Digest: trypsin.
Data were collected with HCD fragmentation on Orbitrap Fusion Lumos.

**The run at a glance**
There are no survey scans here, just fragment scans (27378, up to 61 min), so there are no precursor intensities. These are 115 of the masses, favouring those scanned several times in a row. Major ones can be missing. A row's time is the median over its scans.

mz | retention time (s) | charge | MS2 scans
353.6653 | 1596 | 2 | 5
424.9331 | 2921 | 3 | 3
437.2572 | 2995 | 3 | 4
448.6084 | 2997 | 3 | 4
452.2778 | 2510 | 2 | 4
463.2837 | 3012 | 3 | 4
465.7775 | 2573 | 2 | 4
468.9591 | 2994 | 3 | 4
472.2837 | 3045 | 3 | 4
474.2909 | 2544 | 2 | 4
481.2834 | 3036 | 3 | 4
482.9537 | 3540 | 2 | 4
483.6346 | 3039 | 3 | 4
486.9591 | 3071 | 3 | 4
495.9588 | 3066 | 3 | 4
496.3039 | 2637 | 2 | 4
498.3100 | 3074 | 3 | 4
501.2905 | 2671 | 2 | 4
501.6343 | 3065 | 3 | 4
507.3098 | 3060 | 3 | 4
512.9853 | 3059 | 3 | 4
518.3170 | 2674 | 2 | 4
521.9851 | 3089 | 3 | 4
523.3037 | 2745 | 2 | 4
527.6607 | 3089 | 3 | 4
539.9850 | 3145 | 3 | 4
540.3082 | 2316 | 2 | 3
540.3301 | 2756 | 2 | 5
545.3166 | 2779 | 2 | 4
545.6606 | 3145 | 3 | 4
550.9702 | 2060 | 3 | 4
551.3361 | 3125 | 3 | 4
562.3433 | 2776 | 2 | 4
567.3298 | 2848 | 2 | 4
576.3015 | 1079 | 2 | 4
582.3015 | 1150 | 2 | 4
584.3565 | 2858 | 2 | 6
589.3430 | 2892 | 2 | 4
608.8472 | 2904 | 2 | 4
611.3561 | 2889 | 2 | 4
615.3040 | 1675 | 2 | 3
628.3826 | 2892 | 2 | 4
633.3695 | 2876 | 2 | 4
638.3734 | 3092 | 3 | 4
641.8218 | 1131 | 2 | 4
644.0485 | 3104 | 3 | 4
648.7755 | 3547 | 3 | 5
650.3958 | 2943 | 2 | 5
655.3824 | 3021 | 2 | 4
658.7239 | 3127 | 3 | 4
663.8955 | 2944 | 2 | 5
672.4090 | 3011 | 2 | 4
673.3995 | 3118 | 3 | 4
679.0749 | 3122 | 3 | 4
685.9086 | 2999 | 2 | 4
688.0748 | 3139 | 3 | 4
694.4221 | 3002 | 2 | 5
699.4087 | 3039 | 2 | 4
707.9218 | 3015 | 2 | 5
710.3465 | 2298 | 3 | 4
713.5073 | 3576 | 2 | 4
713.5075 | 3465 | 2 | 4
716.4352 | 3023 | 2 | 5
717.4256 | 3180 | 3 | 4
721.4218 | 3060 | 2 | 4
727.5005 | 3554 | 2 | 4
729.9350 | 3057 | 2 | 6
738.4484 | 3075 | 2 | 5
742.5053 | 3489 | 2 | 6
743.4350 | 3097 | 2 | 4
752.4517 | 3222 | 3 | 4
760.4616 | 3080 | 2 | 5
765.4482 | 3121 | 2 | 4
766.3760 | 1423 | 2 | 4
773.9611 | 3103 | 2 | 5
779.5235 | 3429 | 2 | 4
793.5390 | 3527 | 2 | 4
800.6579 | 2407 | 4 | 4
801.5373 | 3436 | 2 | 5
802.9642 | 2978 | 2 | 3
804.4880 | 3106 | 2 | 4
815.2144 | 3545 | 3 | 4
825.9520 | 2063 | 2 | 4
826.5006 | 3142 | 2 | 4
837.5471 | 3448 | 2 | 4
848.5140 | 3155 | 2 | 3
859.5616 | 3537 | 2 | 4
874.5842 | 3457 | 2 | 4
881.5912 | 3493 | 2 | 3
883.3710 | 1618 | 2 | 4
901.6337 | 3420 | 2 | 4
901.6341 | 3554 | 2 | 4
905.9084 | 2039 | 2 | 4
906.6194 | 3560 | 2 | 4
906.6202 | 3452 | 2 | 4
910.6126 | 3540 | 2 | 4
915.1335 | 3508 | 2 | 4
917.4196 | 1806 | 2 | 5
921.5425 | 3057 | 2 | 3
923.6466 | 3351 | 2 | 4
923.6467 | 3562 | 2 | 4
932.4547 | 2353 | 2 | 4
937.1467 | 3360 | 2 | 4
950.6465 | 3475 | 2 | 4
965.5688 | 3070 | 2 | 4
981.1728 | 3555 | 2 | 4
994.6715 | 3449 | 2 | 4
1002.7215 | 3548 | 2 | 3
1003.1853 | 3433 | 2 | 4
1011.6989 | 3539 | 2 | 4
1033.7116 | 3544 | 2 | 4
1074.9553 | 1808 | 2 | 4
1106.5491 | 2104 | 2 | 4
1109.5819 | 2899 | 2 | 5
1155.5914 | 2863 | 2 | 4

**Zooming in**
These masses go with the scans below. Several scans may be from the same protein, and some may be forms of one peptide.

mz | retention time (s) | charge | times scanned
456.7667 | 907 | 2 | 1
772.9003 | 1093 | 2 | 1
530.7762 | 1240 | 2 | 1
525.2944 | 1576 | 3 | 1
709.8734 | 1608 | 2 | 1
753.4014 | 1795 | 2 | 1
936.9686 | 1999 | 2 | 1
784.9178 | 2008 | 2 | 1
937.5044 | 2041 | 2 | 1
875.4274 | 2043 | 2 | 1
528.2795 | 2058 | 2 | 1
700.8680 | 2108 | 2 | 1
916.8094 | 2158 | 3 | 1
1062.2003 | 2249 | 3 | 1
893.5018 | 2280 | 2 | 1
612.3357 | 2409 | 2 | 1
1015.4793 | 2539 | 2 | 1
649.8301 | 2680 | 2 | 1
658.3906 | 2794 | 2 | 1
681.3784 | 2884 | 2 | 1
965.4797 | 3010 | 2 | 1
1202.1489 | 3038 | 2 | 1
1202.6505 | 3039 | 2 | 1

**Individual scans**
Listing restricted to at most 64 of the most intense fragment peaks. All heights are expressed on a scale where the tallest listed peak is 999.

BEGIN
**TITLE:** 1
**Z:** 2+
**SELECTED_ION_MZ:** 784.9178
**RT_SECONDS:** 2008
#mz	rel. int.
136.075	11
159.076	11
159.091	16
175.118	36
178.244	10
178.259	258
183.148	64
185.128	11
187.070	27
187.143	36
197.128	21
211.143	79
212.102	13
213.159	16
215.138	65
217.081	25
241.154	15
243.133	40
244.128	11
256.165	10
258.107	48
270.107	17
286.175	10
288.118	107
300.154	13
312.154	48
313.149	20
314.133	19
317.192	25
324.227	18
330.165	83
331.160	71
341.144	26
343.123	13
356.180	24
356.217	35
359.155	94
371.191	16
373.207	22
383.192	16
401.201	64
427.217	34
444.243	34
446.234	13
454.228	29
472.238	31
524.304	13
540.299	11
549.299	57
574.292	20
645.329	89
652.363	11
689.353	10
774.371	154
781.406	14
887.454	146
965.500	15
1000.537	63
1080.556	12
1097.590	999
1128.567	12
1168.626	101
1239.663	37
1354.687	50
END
Fragment annotation:
175.118  y1
317.192  y3
446.234  y4
574.292  y5
645.329  y6
774.371  y7
887.454  y8
1000.537  y9
1097.590  y10
549.299  y10^2
1168.626  y11
1239.663  y12
1354.687  y13
215.138  b2
330.165  b3
401.201  b4
472.238  b5
1080.556  y10-NH3
540.299  y10-H2O^2
197.128  b2-H2O
312.154  b3-H2O
383.192  b4-H2O
454.228  b5-H2O
187.143  a2
373.207  a4
444.243  a5
159.076  DA-CO internal
183.148  PL-CO internal
187.070  DA internal
211.143  PL internal
217.081  TD internal
243.133  IE internal
258.107  QE internal
270.107  TDA-H2O internal
288.118  TDA internal
324.227  PLI internal
356.217  LIE internal
359.155  TDAA internal
524.304  PLIEA internal
652.363  PLIEAQ internal
Possible identities:
- LTDAAPLIEAQEAAR (prob. 0.99)

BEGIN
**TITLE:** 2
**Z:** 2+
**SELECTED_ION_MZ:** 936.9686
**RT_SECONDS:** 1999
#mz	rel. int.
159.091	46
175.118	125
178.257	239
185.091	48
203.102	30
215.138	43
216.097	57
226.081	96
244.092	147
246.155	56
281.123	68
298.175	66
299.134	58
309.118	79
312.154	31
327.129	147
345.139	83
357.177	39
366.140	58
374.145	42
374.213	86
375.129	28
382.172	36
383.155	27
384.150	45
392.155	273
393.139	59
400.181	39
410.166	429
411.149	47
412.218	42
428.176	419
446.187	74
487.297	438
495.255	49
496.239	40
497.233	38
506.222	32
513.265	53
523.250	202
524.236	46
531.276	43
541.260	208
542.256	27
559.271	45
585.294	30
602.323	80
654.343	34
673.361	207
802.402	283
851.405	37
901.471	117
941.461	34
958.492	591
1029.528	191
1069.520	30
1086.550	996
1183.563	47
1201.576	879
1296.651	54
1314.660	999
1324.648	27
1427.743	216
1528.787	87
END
Fragment annotation:
175.118  y1
246.155  y2
374.213  y3
487.297  y4
602.323  y5
673.361  y6
802.402  y7
901.471  y8
958.492  y9
1029.528  y10
1086.550  y11
1201.576  y12
1314.660  y13
1427.743  y14
1528.787  y15
244.092  b2
345.139  b3
446.187  b4
559.271  b5
585.294  y5-NH3
941.461  y9-NH3
1069.520  y11-NH3
1296.651  y13-H2O
226.081  b2-H2O
327.129  b3-H2O
428.176  b4-H2O
541.260  b5-H2O
654.343  b6-H2O
216.097  a2
531.276  a5
185.091  TT-H2O internal
203.102  TT internal
215.138  TI internal
357.177  DIQ internal
Possible identities:
- ENTTIIDGAGVEADIQAR (prob. 0.99)

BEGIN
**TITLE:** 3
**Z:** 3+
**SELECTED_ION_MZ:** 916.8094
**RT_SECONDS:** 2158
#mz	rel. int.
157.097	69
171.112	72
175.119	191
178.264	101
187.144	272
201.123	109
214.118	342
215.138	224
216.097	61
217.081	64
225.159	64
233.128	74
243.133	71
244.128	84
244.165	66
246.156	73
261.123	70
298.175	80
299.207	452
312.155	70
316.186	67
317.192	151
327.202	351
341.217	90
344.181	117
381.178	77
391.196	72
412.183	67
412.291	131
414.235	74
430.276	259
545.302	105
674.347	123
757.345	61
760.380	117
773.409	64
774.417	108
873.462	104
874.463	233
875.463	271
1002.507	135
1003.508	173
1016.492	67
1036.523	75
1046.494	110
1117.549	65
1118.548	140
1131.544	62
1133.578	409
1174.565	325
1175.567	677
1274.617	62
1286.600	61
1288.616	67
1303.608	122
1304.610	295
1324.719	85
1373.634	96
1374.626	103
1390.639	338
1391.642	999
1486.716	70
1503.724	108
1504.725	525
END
Fragment annotation:
244.165  y2
760.380  y8
873.462  y9
1036.523  y10
1133.578  y11
874.463  y9 M+1
Possible identities:
- AKIELSSSQQTDVNLPYITADATGPK picked at isotope +1 (prob. 0.90)

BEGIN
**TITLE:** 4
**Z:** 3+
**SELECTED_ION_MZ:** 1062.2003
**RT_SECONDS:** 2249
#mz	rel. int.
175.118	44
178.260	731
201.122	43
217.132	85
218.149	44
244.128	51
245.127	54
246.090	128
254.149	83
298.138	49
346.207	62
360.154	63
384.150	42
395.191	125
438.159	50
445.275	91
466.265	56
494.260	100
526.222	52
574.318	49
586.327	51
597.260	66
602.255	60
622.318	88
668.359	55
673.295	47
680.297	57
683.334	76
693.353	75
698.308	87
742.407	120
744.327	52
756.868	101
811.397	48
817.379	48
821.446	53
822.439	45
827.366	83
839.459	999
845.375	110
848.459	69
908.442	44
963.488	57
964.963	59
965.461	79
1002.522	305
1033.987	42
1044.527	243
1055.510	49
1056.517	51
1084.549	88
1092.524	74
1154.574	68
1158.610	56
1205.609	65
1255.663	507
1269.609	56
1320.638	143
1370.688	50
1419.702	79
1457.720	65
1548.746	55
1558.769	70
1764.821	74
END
Fragment annotation:
218.149  y2
346.207  y3
445.275  y4
574.318  y5
742.407  y7
839.459  y8
1002.522  y9
1158.610  y11
1255.663  y12
1370.688  y13
1457.720  y14
1558.769  y15
245.127  b2
360.154  b3
602.255  b6
673.295  b7
744.327  b8
845.375  b9
1055.510  b11
1154.574  b12
1269.609  b13
756.868  b15^2
964.963  b19^2
1419.702  b28^2
201.122  y2-NH3
821.446  y8-H2O
822.439  y8-NH3
1056.517  y20-NH3^2
827.366  b9-H2O
217.132  a2
817.379  a9
244.128  DK internal
254.149  PGV internal
298.138  PAE internal
384.150  PN[Deamidated]GN internal
395.191  PPAE internal
494.260  PPAEV internal
526.222  PN[Deamidated]GNAA internal
622.318  PPAEVQ internal
668.359  PLVDKD internal
965.461  b19^2 M+1
Possible identities:
- FPN[Deamidated]GNAAATPLVDKDITSDPGVYPPAEVQAK picked at isotope +1 (prob. 0.85)

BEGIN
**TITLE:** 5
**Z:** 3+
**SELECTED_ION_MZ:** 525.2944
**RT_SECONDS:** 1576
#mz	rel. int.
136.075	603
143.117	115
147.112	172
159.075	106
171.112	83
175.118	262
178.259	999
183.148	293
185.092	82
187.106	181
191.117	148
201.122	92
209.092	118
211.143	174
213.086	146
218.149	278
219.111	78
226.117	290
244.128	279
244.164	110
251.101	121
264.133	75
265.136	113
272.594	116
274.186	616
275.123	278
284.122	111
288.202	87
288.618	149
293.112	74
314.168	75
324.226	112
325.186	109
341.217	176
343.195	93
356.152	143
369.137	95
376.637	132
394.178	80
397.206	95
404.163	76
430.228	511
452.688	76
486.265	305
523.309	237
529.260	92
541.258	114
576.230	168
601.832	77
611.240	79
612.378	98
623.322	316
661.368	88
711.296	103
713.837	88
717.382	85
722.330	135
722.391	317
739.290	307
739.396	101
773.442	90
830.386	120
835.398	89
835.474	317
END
Fragment annotation:
175.118  y1
274.186  y2
486.265  y4
623.322  y5
722.391  y6
835.474  y7
523.309  y9^2
244.128  b2
343.195  b3
529.260  b5
265.136  b5^2
739.396  b7
226.117  b2-H2O
325.186  b3-H2O
397.206  b4-NH3
284.122  ADP internal
324.226  PII internal
Possible identities:
- DKVADPIIVHPDVR (prob. 0.99)

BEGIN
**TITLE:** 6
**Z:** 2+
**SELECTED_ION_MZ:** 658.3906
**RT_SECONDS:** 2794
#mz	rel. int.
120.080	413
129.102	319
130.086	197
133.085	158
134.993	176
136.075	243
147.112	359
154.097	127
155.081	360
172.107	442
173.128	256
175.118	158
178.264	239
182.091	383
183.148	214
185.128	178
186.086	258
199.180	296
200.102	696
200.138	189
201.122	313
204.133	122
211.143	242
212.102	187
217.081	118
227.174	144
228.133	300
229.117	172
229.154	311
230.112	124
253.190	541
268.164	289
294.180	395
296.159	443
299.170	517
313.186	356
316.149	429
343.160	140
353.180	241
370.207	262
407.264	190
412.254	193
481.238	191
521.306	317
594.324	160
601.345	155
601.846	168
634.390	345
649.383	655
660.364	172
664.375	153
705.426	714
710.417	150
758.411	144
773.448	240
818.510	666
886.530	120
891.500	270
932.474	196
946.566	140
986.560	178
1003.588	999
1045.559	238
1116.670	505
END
Fragment annotation:
147.112  y1
294.180  y2
407.264  y3
521.306  y4
634.390  y5
705.426  y6
818.510  y7
946.566  y8
1003.588  y9
1116.670  y10
200.102  b2
313.186  b3
370.207  b4
129.102  y1-H2O
130.086  y1-NH3
986.560  y9-NH3
182.091  b2-H2O
296.159  b3-NH3
353.180  b4-NH3
481.238  b5-NH3
594.324  b6-NH3
664.375  b7-H2O
891.500  b9-H2O
172.107  a2
649.383  precursor-H2O^2
185.128  AI internal
186.086  GQ internal
200.138  LN-CO internal
228.133  LN internal
299.170  IGQ internal
412.254  IGQL internal
120.080  immonium F
Possible identities:
- QAIGQLALNLFK (prob. 0.99)

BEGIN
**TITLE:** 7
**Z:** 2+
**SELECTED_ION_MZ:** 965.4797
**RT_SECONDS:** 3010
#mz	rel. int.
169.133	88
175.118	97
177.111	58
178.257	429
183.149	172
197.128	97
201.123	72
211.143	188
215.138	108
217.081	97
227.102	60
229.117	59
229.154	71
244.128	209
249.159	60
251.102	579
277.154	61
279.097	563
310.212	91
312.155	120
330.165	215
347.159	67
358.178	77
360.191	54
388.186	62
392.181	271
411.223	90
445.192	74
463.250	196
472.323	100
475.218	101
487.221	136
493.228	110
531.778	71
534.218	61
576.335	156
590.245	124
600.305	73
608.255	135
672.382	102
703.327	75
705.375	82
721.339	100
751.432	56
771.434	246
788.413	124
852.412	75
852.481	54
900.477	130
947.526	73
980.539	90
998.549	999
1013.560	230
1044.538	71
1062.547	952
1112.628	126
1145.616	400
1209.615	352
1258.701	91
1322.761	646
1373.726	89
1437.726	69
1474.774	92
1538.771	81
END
Fragment annotation:
463.250  y5
576.335  y6
705.375  y7
852.412  y8
1062.547  y10
531.778  y10^2
1209.615  y11
1437.726  y13
1538.771  y14
279.097  b2
392.181  b3
493.228  b4
608.255  b5
721.339  b6
201.123  y2-NH3
788.413  y8-CH4SO
998.549  y10-CH4SO
1044.538  y10-H2O
1145.616  y11-CH4SO
1258.701  y12-CH4SO
1373.726  y13-CH4SO
1474.774  y14-CH4SO
475.218  b4-H2O
590.245  b5-H2O
703.327  b6-H2O
251.102  a2
312.155  LTD-H2O internal
330.165  LTD internal
358.178  PIM[Oxidation] internal
487.221  PIM[Oxidation]E internal
600.305  PIM[Oxidation]EL internal
Possible identities:
- DYLTDLFPIM[Oxidation]ELGTSAK (prob. 0.99)

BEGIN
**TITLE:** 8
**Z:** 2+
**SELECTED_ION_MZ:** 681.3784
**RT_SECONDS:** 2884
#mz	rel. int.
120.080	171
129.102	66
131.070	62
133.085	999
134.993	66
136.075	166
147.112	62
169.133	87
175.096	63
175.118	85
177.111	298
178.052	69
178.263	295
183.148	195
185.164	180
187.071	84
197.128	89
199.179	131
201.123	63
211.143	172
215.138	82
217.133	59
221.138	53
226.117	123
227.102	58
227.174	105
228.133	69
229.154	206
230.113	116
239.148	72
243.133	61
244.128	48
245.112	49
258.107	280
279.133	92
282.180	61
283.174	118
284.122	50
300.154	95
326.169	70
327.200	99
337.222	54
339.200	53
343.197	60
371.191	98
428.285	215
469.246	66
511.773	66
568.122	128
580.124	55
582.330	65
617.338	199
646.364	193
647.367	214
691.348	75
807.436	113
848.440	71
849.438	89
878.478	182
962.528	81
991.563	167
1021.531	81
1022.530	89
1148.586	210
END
Fragment annotation:
147.112  y1
428.285  y4
807.436  y7
878.478  y8
991.563  y9
187.071  b2
258.107  b3
371.191  b4
129.102  y1-H2O
201.123  y2-NH3
230.113  a3
343.197  a4
120.080  immonium F
Possible identities:
- ADALLAFMTPIAK (prob. 0.95)

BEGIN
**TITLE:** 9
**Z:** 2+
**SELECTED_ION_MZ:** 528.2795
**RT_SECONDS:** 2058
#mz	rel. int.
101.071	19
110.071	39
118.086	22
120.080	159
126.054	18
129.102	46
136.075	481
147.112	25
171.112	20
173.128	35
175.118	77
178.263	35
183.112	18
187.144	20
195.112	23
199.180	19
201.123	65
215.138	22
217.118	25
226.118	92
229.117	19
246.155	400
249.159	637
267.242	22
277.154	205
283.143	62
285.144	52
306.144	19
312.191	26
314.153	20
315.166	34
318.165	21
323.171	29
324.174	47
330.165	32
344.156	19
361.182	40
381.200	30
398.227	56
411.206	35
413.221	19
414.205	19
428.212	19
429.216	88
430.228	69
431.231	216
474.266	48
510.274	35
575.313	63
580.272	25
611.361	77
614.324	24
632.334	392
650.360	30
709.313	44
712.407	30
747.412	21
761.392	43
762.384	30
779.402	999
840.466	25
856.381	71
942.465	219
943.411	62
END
Fragment annotation:
175.118  y1
246.155  y2
361.182  y3
474.266  y4
575.313  y5
632.334  y6
779.402  y7
942.465  y8
277.154  b2
344.156  y3-NH3
614.324  y6-H2O
761.392  y7-H2O
381.200  y7-H2O^2
249.159  a2
187.144  TL-CO internal
201.123  LD-CO internal
215.138  TL internal
229.117  LD internal
306.144  FGT internal
330.165  TLD internal
120.080  immonium F
136.075  immonium Y
Possible identities:
- IYFGTLDAR (prob. 0.99)

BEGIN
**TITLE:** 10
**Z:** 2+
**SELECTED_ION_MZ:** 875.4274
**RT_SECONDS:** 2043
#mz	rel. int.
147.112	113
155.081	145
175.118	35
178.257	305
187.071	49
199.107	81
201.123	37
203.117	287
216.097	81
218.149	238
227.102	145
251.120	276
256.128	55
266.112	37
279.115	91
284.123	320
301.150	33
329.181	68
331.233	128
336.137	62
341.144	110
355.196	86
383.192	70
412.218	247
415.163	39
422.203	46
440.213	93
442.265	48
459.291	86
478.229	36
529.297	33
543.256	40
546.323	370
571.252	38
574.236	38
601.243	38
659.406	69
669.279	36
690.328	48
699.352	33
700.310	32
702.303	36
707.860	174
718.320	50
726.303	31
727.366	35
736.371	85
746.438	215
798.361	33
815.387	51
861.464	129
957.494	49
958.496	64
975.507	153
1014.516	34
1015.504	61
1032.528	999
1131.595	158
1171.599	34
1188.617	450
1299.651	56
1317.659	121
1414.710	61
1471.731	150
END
Fragment annotation:
147.112  y1
218.149  y2
331.233  y3
459.291  y4
546.323  y5
659.406  y6
746.438  y7
861.464  y8
975.507  y9
1032.528  y10
1131.595  y11
1188.617  y12
1317.659  y13
1414.710  y14
707.860  y14^2
1471.731  y15
736.371  y15^2
279.115  b2
336.137  b3
718.320  b7
201.123  y2-NH3
442.265  y4-NH3
529.297  y5-NH3
957.494  y9-H2O
1014.516  y10-H2O
1015.504  y10-NH3
1171.599  y12-NH3
1299.651  y13-H2O
699.352  y14-NH3^2
727.366  y15-H2O^2
601.243  b6-H2O
700.310  b7-H2O
251.120  a2
690.328  a7
155.081  GP internal
187.071  EG internal
199.107  PE-CO internal
216.097  SQ internal
227.102  PE internal
266.112  GPE-H2O internal
284.123  GPE internal
329.181  ISQ internal
341.144  GPEG internal
383.192  PEGV internal
415.163  MGPE internal
440.213  PEGVG internal
Possible identities:
- FMGPEGVGNDSISQIAK (prob. 0.99)

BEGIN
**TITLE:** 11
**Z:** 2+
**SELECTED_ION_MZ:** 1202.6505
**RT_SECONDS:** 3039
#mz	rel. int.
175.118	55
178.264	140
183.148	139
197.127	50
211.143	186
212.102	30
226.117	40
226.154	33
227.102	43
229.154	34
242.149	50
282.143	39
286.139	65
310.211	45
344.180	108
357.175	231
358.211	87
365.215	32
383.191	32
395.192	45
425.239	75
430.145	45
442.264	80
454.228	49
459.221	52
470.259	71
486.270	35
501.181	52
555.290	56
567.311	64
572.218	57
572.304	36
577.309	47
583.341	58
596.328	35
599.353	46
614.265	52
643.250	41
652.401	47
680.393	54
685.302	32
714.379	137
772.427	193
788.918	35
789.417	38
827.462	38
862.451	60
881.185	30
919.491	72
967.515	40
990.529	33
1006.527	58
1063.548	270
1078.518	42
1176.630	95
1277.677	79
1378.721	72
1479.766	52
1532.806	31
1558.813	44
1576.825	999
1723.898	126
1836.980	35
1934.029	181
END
Fragment annotation:
175.118  y1
772.427  y7
919.491  y8
1006.527  y9
1063.548  y10
1176.630  y11
1277.677  y12
1378.721  y13
1479.766  y14
1576.825  y15
788.918  y15^2
1723.898  y16
862.451  y16^2
1836.980  y17
1934.029  y18
967.515  y18^2
242.149  b3
357.175  b4
470.259  b5
567.311  b6
680.393  b7
827.462  b8
358.211  y3-NH3
1558.813  y15-H2O
442.264  a5
652.401  a7
183.148  LP-CO internal
211.143  LP internal
226.117  PQ internal
286.139  GLD internal
789.417  y15^2 M+1
Possible identities:
- AGLDLPLFPTTTIGSFPQTASIR picked at isotope +1 (prob. 0.99)

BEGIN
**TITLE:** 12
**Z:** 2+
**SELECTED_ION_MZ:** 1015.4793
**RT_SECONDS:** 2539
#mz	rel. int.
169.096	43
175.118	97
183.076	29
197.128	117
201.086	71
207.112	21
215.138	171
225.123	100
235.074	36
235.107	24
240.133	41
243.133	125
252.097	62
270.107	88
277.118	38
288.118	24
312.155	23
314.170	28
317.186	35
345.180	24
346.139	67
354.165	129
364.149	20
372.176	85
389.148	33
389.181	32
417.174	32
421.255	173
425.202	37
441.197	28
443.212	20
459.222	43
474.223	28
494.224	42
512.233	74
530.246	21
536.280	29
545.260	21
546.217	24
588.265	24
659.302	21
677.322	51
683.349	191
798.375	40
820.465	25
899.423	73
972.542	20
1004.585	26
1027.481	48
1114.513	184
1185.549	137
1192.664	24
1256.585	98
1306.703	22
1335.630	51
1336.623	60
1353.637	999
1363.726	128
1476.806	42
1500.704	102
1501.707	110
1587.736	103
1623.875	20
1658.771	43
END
Fragment annotation:
175.118  y1
421.255  y3
536.280  y4
683.349  y5
798.375  y6
899.423  y7
1027.481  y8
1114.513  y9
1185.549  y10
1256.585  y11
1353.637  y12
1500.704  y13
1587.736  y14
1658.771  y15
243.133  b2
372.176  b3
443.212  b4
530.246  b5
1335.630  y12-H2O
1336.623  y12-NH3
225.123  b2-H2O
354.165  b3-H2O
425.202  b4-H2O
512.233  b5-H2O
659.302  b6-H2O
215.138  a2
169.096  PA internal
183.076  EA-H2O internal
201.086  EA internal
207.112  SF-CO internal
235.107  SF internal
240.133  PAA internal
270.107  EAS-H2O internal
288.118  EAS internal
314.170  IEA internal
346.139  TDF-H2O internal
364.149  TDF internal
1501.707  y13 M+1
Possible identities:
- EIEASFPAASQTDFDFVR (prob. 0.99)

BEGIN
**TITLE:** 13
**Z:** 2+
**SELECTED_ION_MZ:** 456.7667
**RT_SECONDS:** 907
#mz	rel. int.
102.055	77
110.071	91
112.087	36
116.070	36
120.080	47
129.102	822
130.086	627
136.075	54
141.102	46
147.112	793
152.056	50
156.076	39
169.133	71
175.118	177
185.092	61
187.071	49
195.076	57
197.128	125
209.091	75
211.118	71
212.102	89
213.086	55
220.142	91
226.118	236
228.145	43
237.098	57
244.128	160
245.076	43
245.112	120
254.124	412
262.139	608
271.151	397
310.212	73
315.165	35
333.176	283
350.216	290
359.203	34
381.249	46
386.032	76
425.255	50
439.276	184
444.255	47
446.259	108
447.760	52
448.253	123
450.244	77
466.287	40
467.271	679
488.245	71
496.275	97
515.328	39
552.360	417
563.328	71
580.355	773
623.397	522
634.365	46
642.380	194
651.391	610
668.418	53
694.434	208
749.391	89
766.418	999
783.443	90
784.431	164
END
Fragment annotation:
147.112  y1
262.139  y2
333.176  y3
446.259  y4
642.380  y6
271.151  b2
467.271  b4
580.355  b5
651.391  b6
766.418  b7
129.102  y1-H2O
130.086  y1-NH3
244.128  y2-H2O
245.112  y2-NH3
315.165  y3-H2O
254.124  b2-NH3
450.244  b4-NH3
563.328  b5-NH3
634.365  b6-NH3
749.391  b7-NH3
439.276  a4
552.360  a5
623.397  a6
447.760  precursor-H2O^2
448.253  precursor-NH3^2
169.133  PV-CO internal
187.071  AD internal
197.128  PV internal
310.212  PVL internal
381.249  PVLA internal
496.275  PVLAD internal
112.087  immonium R-NH3
Possible identities:
- NRPVLADK (prob. 0.99)

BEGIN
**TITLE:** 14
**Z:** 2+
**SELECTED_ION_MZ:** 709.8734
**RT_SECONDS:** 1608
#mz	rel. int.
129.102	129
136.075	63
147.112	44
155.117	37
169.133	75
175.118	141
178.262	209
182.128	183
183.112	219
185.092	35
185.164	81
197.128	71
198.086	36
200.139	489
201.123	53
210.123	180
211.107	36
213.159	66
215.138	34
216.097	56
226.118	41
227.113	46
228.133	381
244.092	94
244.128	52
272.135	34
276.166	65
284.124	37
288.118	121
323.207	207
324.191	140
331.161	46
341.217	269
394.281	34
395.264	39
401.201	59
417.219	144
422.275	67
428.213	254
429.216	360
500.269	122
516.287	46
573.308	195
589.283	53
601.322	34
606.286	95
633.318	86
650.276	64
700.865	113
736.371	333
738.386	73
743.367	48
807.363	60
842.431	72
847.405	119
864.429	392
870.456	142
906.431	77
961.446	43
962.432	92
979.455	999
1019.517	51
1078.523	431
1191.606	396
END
Fragment annotation:
175.118  y1
417.219  y4
516.287  y5
573.308  y6
736.371  y7
864.429  y8
979.455  y9
1078.523  y10
1191.606  y11
228.133  b2
341.217  b3
272.135  y2-NH3
847.405  y8-NH3
962.432  y9-NH3
210.123  b2-H2O
211.107  b2-NH3
323.207  b3-H2O
324.191  b3-NH3
422.275  b4-H2O
200.139  a2
700.865  precursor-H2O^2
185.164  VL-CO internal
213.159  VL internal
216.097  N[Deamidated]Q-CO internal
244.092  N[Deamidated]Q internal
136.075  immonium Y
Possible identities:
- QVLVN[Deamidated]QYGVGANR (prob. 0.99)

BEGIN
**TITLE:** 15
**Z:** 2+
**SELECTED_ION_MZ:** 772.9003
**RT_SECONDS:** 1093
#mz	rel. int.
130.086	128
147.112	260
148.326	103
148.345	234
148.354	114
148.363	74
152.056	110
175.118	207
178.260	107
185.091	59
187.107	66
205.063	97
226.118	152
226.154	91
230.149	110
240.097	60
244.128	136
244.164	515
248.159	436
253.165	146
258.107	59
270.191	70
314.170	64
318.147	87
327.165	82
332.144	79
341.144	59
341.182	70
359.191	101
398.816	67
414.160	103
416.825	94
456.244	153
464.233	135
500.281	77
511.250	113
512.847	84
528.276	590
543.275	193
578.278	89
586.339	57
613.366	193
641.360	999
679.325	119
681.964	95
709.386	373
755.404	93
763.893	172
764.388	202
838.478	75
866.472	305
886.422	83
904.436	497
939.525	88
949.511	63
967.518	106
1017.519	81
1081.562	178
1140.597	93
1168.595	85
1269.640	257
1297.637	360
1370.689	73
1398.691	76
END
Fragment annotation:
147.112  y1
248.159  y2
464.233  y4
578.278  y5
679.325  y6
904.436  y8
1017.519  y9
270.191  b2
528.276  b4
641.360  b5
866.472  b7
967.518  b8
1081.562  b9
1168.595  b10
1297.637  b11
1398.691  b12
130.086  y1-NH3
230.149  y2-H2O
359.191  y3-H2O
886.422  y8-H2O
253.165  b2-NH3
511.250  b4-NH3
949.511  b8-H2O
500.281  a4
613.366  a5
838.478  a7
939.525  a8
1140.597  a10
1269.640  a11
1370.689  a12
763.893  precursor-H2O^2
764.388  precursor-NH3^2
226.118  PQ internal
327.165  PQT internal
Possible identities:
- LREEIPQTNSETK (prob. 0.99)

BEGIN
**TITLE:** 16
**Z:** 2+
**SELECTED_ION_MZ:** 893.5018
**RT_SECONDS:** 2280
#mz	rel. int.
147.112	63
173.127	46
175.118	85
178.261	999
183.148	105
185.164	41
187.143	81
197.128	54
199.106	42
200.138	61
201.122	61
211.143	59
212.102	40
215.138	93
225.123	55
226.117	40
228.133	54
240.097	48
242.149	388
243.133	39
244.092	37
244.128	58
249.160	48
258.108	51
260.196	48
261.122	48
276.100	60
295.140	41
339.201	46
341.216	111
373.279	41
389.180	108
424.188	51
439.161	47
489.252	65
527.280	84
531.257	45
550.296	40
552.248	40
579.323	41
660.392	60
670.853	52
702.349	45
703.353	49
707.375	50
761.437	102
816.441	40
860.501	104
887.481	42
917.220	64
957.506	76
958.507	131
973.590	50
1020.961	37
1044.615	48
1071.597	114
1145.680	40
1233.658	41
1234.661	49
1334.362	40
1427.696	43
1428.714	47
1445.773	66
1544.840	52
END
Fragment annotation:
147.112  y1
260.196  y2
373.279  y3
660.392  y6
761.437  y7
860.501  y8
973.590  y9
1145.680  y11
1445.773  y14
1544.840  y15
242.149  b2
341.216  b3
527.280  b5
225.123  b2-NH3
Possible identities:
- IQVEGNTAIVTGTEILK (prob. 0.99)
Probable co-eluting peptide: YIM[Oxidation]QYIAAITNPSQR, charge 2, m/z 892.95; its peaks: y1 175.118, b3 424.188, b4 552.248, y6 702.349, y9 957.506, y11 1233.658

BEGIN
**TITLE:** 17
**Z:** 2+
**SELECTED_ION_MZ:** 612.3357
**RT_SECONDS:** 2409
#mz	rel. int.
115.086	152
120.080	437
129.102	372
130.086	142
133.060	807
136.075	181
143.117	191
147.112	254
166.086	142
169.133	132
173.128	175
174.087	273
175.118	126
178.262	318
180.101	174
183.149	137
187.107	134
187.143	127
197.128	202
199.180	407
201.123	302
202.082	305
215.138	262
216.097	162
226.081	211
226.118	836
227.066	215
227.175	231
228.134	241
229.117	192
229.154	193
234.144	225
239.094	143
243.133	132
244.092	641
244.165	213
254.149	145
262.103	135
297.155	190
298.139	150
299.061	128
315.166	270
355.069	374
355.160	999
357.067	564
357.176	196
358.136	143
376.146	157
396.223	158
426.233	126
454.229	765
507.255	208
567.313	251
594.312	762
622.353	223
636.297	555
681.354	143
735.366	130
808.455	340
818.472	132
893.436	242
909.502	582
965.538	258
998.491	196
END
Fragment annotation:
147.112  y1
622.353  y5
808.455  y7
909.502  y8
202.082  b2
315.166  b3
129.102  y1-H2O
130.086  y1-NH3
297.155  b3-H2O
298.139  b3-NH3
174.087  a2
120.080  immonium F
Possible identities:
- NSLTSVFNTLK (prob. 0.99)

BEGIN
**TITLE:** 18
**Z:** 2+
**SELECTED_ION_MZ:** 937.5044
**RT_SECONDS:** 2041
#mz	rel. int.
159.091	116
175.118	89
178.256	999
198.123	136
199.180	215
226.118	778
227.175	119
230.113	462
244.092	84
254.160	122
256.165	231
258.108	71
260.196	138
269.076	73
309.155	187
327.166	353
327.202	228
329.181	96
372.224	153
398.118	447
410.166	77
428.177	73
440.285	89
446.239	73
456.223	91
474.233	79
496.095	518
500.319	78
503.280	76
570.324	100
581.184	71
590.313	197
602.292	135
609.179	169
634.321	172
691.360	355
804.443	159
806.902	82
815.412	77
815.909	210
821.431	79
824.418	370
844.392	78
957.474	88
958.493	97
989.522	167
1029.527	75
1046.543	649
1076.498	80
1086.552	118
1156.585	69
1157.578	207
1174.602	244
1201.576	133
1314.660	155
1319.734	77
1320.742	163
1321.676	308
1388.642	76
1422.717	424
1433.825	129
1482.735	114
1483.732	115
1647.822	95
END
Fragment annotation:
260.196  y2
503.280  y4
590.313  y5
691.360  y6
804.443  y7
989.522  y9
1046.543  y10
1174.602  y11
1321.676  y12
1422.717  y13
1647.822  y15
824.418  y15^2
227.175  b2
1029.527  y10-NH3
1156.585  y11-H2O
1157.578  y11-NH3
815.412  y15-H2O^2
815.909  y15-NH3^2
199.180  a2
309.155  PQT-H2O internal
327.166  PQT internal
474.233  PQTF internal
602.292  PQTFQ internal
Possible identities:
- LLPQTFQGGQITSNEIK (prob. 0.99)

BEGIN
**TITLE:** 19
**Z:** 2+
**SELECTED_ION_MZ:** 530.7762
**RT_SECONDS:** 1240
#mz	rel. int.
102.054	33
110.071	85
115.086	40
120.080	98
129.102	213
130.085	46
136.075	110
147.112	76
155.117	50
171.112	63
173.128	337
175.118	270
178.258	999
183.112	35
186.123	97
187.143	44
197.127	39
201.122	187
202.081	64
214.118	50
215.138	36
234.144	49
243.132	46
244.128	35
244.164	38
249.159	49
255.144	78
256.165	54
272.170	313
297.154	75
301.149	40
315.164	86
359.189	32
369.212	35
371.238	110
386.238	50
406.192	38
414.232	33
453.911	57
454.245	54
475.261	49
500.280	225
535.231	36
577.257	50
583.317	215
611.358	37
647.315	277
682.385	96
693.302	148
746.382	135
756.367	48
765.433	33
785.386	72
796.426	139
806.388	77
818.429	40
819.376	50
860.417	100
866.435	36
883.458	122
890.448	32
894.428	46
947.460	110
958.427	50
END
Fragment annotation:
175.118  y1
272.170  y2
371.238  y3
500.280  y4
647.315  y5
746.382  y6
860.417  y7
947.460  y8
201.122  b2
315.164  b3
414.232  b4
255.144  y2-NH3
583.317  y5-CH4SO
682.385  y6-CH4SO
796.426  y7-CH4SO
883.458  y8-CH4SO
183.112  b2-H2O
297.154  b3-H2O
173.128  a2
386.238  a4
301.149  SNV internal
102.054  immonium E
Possible identities:
- LSNVM[Oxidation]EVPR (prob. 0.99)

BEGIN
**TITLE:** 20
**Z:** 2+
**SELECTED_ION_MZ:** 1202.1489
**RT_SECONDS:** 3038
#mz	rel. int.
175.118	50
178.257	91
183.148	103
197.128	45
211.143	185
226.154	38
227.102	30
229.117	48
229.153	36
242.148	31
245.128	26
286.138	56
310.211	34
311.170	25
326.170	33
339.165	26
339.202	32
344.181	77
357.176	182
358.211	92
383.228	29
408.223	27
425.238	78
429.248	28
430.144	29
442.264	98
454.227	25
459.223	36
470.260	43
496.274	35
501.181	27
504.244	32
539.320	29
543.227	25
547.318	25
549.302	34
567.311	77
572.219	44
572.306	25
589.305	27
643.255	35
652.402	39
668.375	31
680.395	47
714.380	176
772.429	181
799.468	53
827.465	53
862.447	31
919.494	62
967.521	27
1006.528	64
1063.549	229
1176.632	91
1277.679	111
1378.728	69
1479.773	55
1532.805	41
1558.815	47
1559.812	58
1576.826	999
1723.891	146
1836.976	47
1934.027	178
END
Fragment annotation:
175.118  y1
547.318  y5
772.429  y7
919.494  y8
1006.528  y9
1063.549  y10
1176.632  y11
1277.679  y12
1378.728  y13
1479.773  y14
1576.826  y15
1723.891  y16
862.447  y16^2
1836.976  y17
1934.027  y18
967.521  y18^2
242.148  b3
357.176  b4
470.260  b5
567.311  b6
680.395  b7
827.465  b8
358.211  y3-NH3
429.248  y4-NH3
1558.815  y15-H2O
1559.812  y15-NH3
339.165  b4-H2O
549.302  b6-H2O
442.264  a5
539.320  a6
652.402  a7
799.468  a8
183.148  LP-CO internal
211.143  LP internal
229.117  LD internal
245.128  FP internal
286.138  GLD internal
326.170  DLP internal
Possible identities:
- AGLDLPLFPTTTIGSFPQTASIR (prob. 0.99)

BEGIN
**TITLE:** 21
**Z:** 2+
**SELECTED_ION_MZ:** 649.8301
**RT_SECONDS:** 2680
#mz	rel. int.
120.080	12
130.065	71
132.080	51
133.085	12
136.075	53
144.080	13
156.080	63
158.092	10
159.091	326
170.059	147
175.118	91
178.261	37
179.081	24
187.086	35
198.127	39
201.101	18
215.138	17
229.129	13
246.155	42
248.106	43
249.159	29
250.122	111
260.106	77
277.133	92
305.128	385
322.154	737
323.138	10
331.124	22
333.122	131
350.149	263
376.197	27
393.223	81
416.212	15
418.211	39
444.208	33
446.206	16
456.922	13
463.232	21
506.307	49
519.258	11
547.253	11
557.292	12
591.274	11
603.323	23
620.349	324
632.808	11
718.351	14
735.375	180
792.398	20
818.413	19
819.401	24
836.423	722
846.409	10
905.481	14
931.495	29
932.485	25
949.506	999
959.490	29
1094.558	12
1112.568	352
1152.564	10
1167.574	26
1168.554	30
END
Fragment annotation:
175.118  y1
246.155  y2
393.223  y3
506.307  y4
620.349  y5
735.375  y6
836.423  y7
949.506  y8
1112.568  y9
350.149  b2
463.232  b3
158.092  y1-NH3
229.129  y2-NH3
376.197  y3-NH3
603.323  y5-NH3
718.351  y6-NH3
818.413  y7-H2O
819.401  y7-NH3
931.495  y8-H2O
932.485  y8-NH3
1094.558  y9-H2O
322.154  a2
215.138  IT internal
331.124  TDN internal
444.208  ITDN internal
120.080  immonium F
136.075  immonium Y
159.091  immonium W
Possible identities:
- WYITDNLFAR (prob. 0.99)

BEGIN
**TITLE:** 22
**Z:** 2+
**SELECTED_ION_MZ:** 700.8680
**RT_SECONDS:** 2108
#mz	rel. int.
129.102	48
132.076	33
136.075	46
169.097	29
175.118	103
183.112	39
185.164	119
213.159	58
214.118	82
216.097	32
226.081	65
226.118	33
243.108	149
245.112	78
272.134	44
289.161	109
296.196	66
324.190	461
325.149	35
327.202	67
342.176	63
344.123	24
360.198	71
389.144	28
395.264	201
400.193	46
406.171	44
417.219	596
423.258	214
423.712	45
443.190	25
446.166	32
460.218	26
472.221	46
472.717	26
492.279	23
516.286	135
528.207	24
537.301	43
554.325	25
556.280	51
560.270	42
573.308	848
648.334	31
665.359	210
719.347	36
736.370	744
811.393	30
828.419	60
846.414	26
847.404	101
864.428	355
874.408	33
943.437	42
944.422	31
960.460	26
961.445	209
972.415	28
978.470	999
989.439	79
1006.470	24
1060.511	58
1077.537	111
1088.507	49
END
Relative to scan 14, this peptide measures about 18.01 Da lighter. The peaks in common include scan 14's y1, y4, y5, y6, y7 and y8.
Fragment annotation:
175.118  y1
289.161  y2
360.198  y3
417.219  y4
516.286  y5
573.308  y6
736.370  y7
864.428  y8
978.470  y9
1077.537  y10
324.190  b3
423.258  b4
537.301  b5
665.359  b6
828.419  b7
272.134  y2-NH3
400.193  y4-NH3
556.280  y6-NH3
719.347  y7-NH3
847.404  y8-NH3
961.445  y9-NH3
1060.511  y10-NH3
648.334  b6-NH3
811.393  b7-NH3
183.112  a2
296.196  a3
395.264  a4
185.164  VL-CO internal
213.159  VL internal
214.118  VN internal
243.108  NQ internal
327.202  LVN internal
342.176  VNQ internal
406.171  NQY internal
136.075  immonium Y
Possible identities:
- [Gln->pyro-Glu]-QVLVNQYGVGANR (prob. 0.99)

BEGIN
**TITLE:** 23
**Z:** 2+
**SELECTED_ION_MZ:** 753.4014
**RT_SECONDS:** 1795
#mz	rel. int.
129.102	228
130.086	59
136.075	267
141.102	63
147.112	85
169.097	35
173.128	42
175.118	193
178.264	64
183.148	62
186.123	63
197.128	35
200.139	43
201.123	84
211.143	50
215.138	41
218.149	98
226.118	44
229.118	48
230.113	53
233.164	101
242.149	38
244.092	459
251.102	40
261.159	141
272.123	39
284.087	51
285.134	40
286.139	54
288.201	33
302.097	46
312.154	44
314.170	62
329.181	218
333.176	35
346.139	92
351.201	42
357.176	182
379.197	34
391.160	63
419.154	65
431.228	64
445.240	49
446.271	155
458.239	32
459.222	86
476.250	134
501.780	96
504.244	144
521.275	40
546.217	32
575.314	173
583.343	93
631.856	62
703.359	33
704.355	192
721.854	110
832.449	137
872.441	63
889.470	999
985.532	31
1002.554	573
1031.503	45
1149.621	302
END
Fragment annotation:
175.118  y1
288.201  y2
446.271  y4
575.314  y5
704.355  y6
832.449  y7
889.470  y8
445.240  y8^2
1002.554  y9
501.780  y9^2
1149.621  y10
631.856  y11^2
244.092  b3
357.176  b4
504.244  b5
872.441  y8-NH3
985.532  y9-NH3
329.181  a4
476.250  a5
173.128  SL-CO internal
186.123  GK internal
201.123  SL internal
229.118  DL internal
233.164  LF-CO internal
261.159  LF internal
286.139  GDL internal
Possible identities:
- AGDLFIGKEEASLR (prob. 0.99)

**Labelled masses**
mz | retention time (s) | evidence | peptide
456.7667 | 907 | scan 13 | NRPVLADK
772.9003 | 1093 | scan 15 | LREEIPQTNSETK
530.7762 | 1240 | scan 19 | LSNVM[Oxidation]EVPR
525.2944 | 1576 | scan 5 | DKVADPIIVHPDVR
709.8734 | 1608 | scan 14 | QVLVN[Deamidated]QYGVGANR
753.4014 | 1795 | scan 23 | AGDLFIGKEEASLR
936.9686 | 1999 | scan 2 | ENTTIIDGAGVEADIQAR
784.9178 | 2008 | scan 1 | LTDAAPLIEAQEAAR
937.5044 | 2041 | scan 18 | LLPQTFQGGQITSNEIK
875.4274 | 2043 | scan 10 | FMGPEGVGNDSISQIAK
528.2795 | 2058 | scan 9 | IYFGTLDAR
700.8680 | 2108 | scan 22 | [Gln->pyro-Glu]-QVLVNQYGVGANR
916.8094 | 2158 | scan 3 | AKIELSSSQQTDVNLPYITADATGPK picked at isotope +1
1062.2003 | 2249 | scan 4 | FPN[Deamidated]GNAAATPLVDKDITSDPGVYPPAEVQAK picked at isotope +1
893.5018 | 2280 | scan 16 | IQVEGNTAIVTGTEILK
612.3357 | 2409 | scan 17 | NSLTSVFNTLK
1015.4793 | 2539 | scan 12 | EIEASFPAASQTDFDFVR
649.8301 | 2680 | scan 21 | WYITDNLFAR
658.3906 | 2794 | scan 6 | QAIGQLALNLFK
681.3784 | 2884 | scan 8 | ADALLAFMTPIAK
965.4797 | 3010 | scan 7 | DYLTDLFPIM[Oxidation]ELGTSAK
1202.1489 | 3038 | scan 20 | AGLDLPLFPTTTIGSFPQTASIR
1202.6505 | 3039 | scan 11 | AGLDLPLFPTTTIGSFPQTASIR picked at isotope +1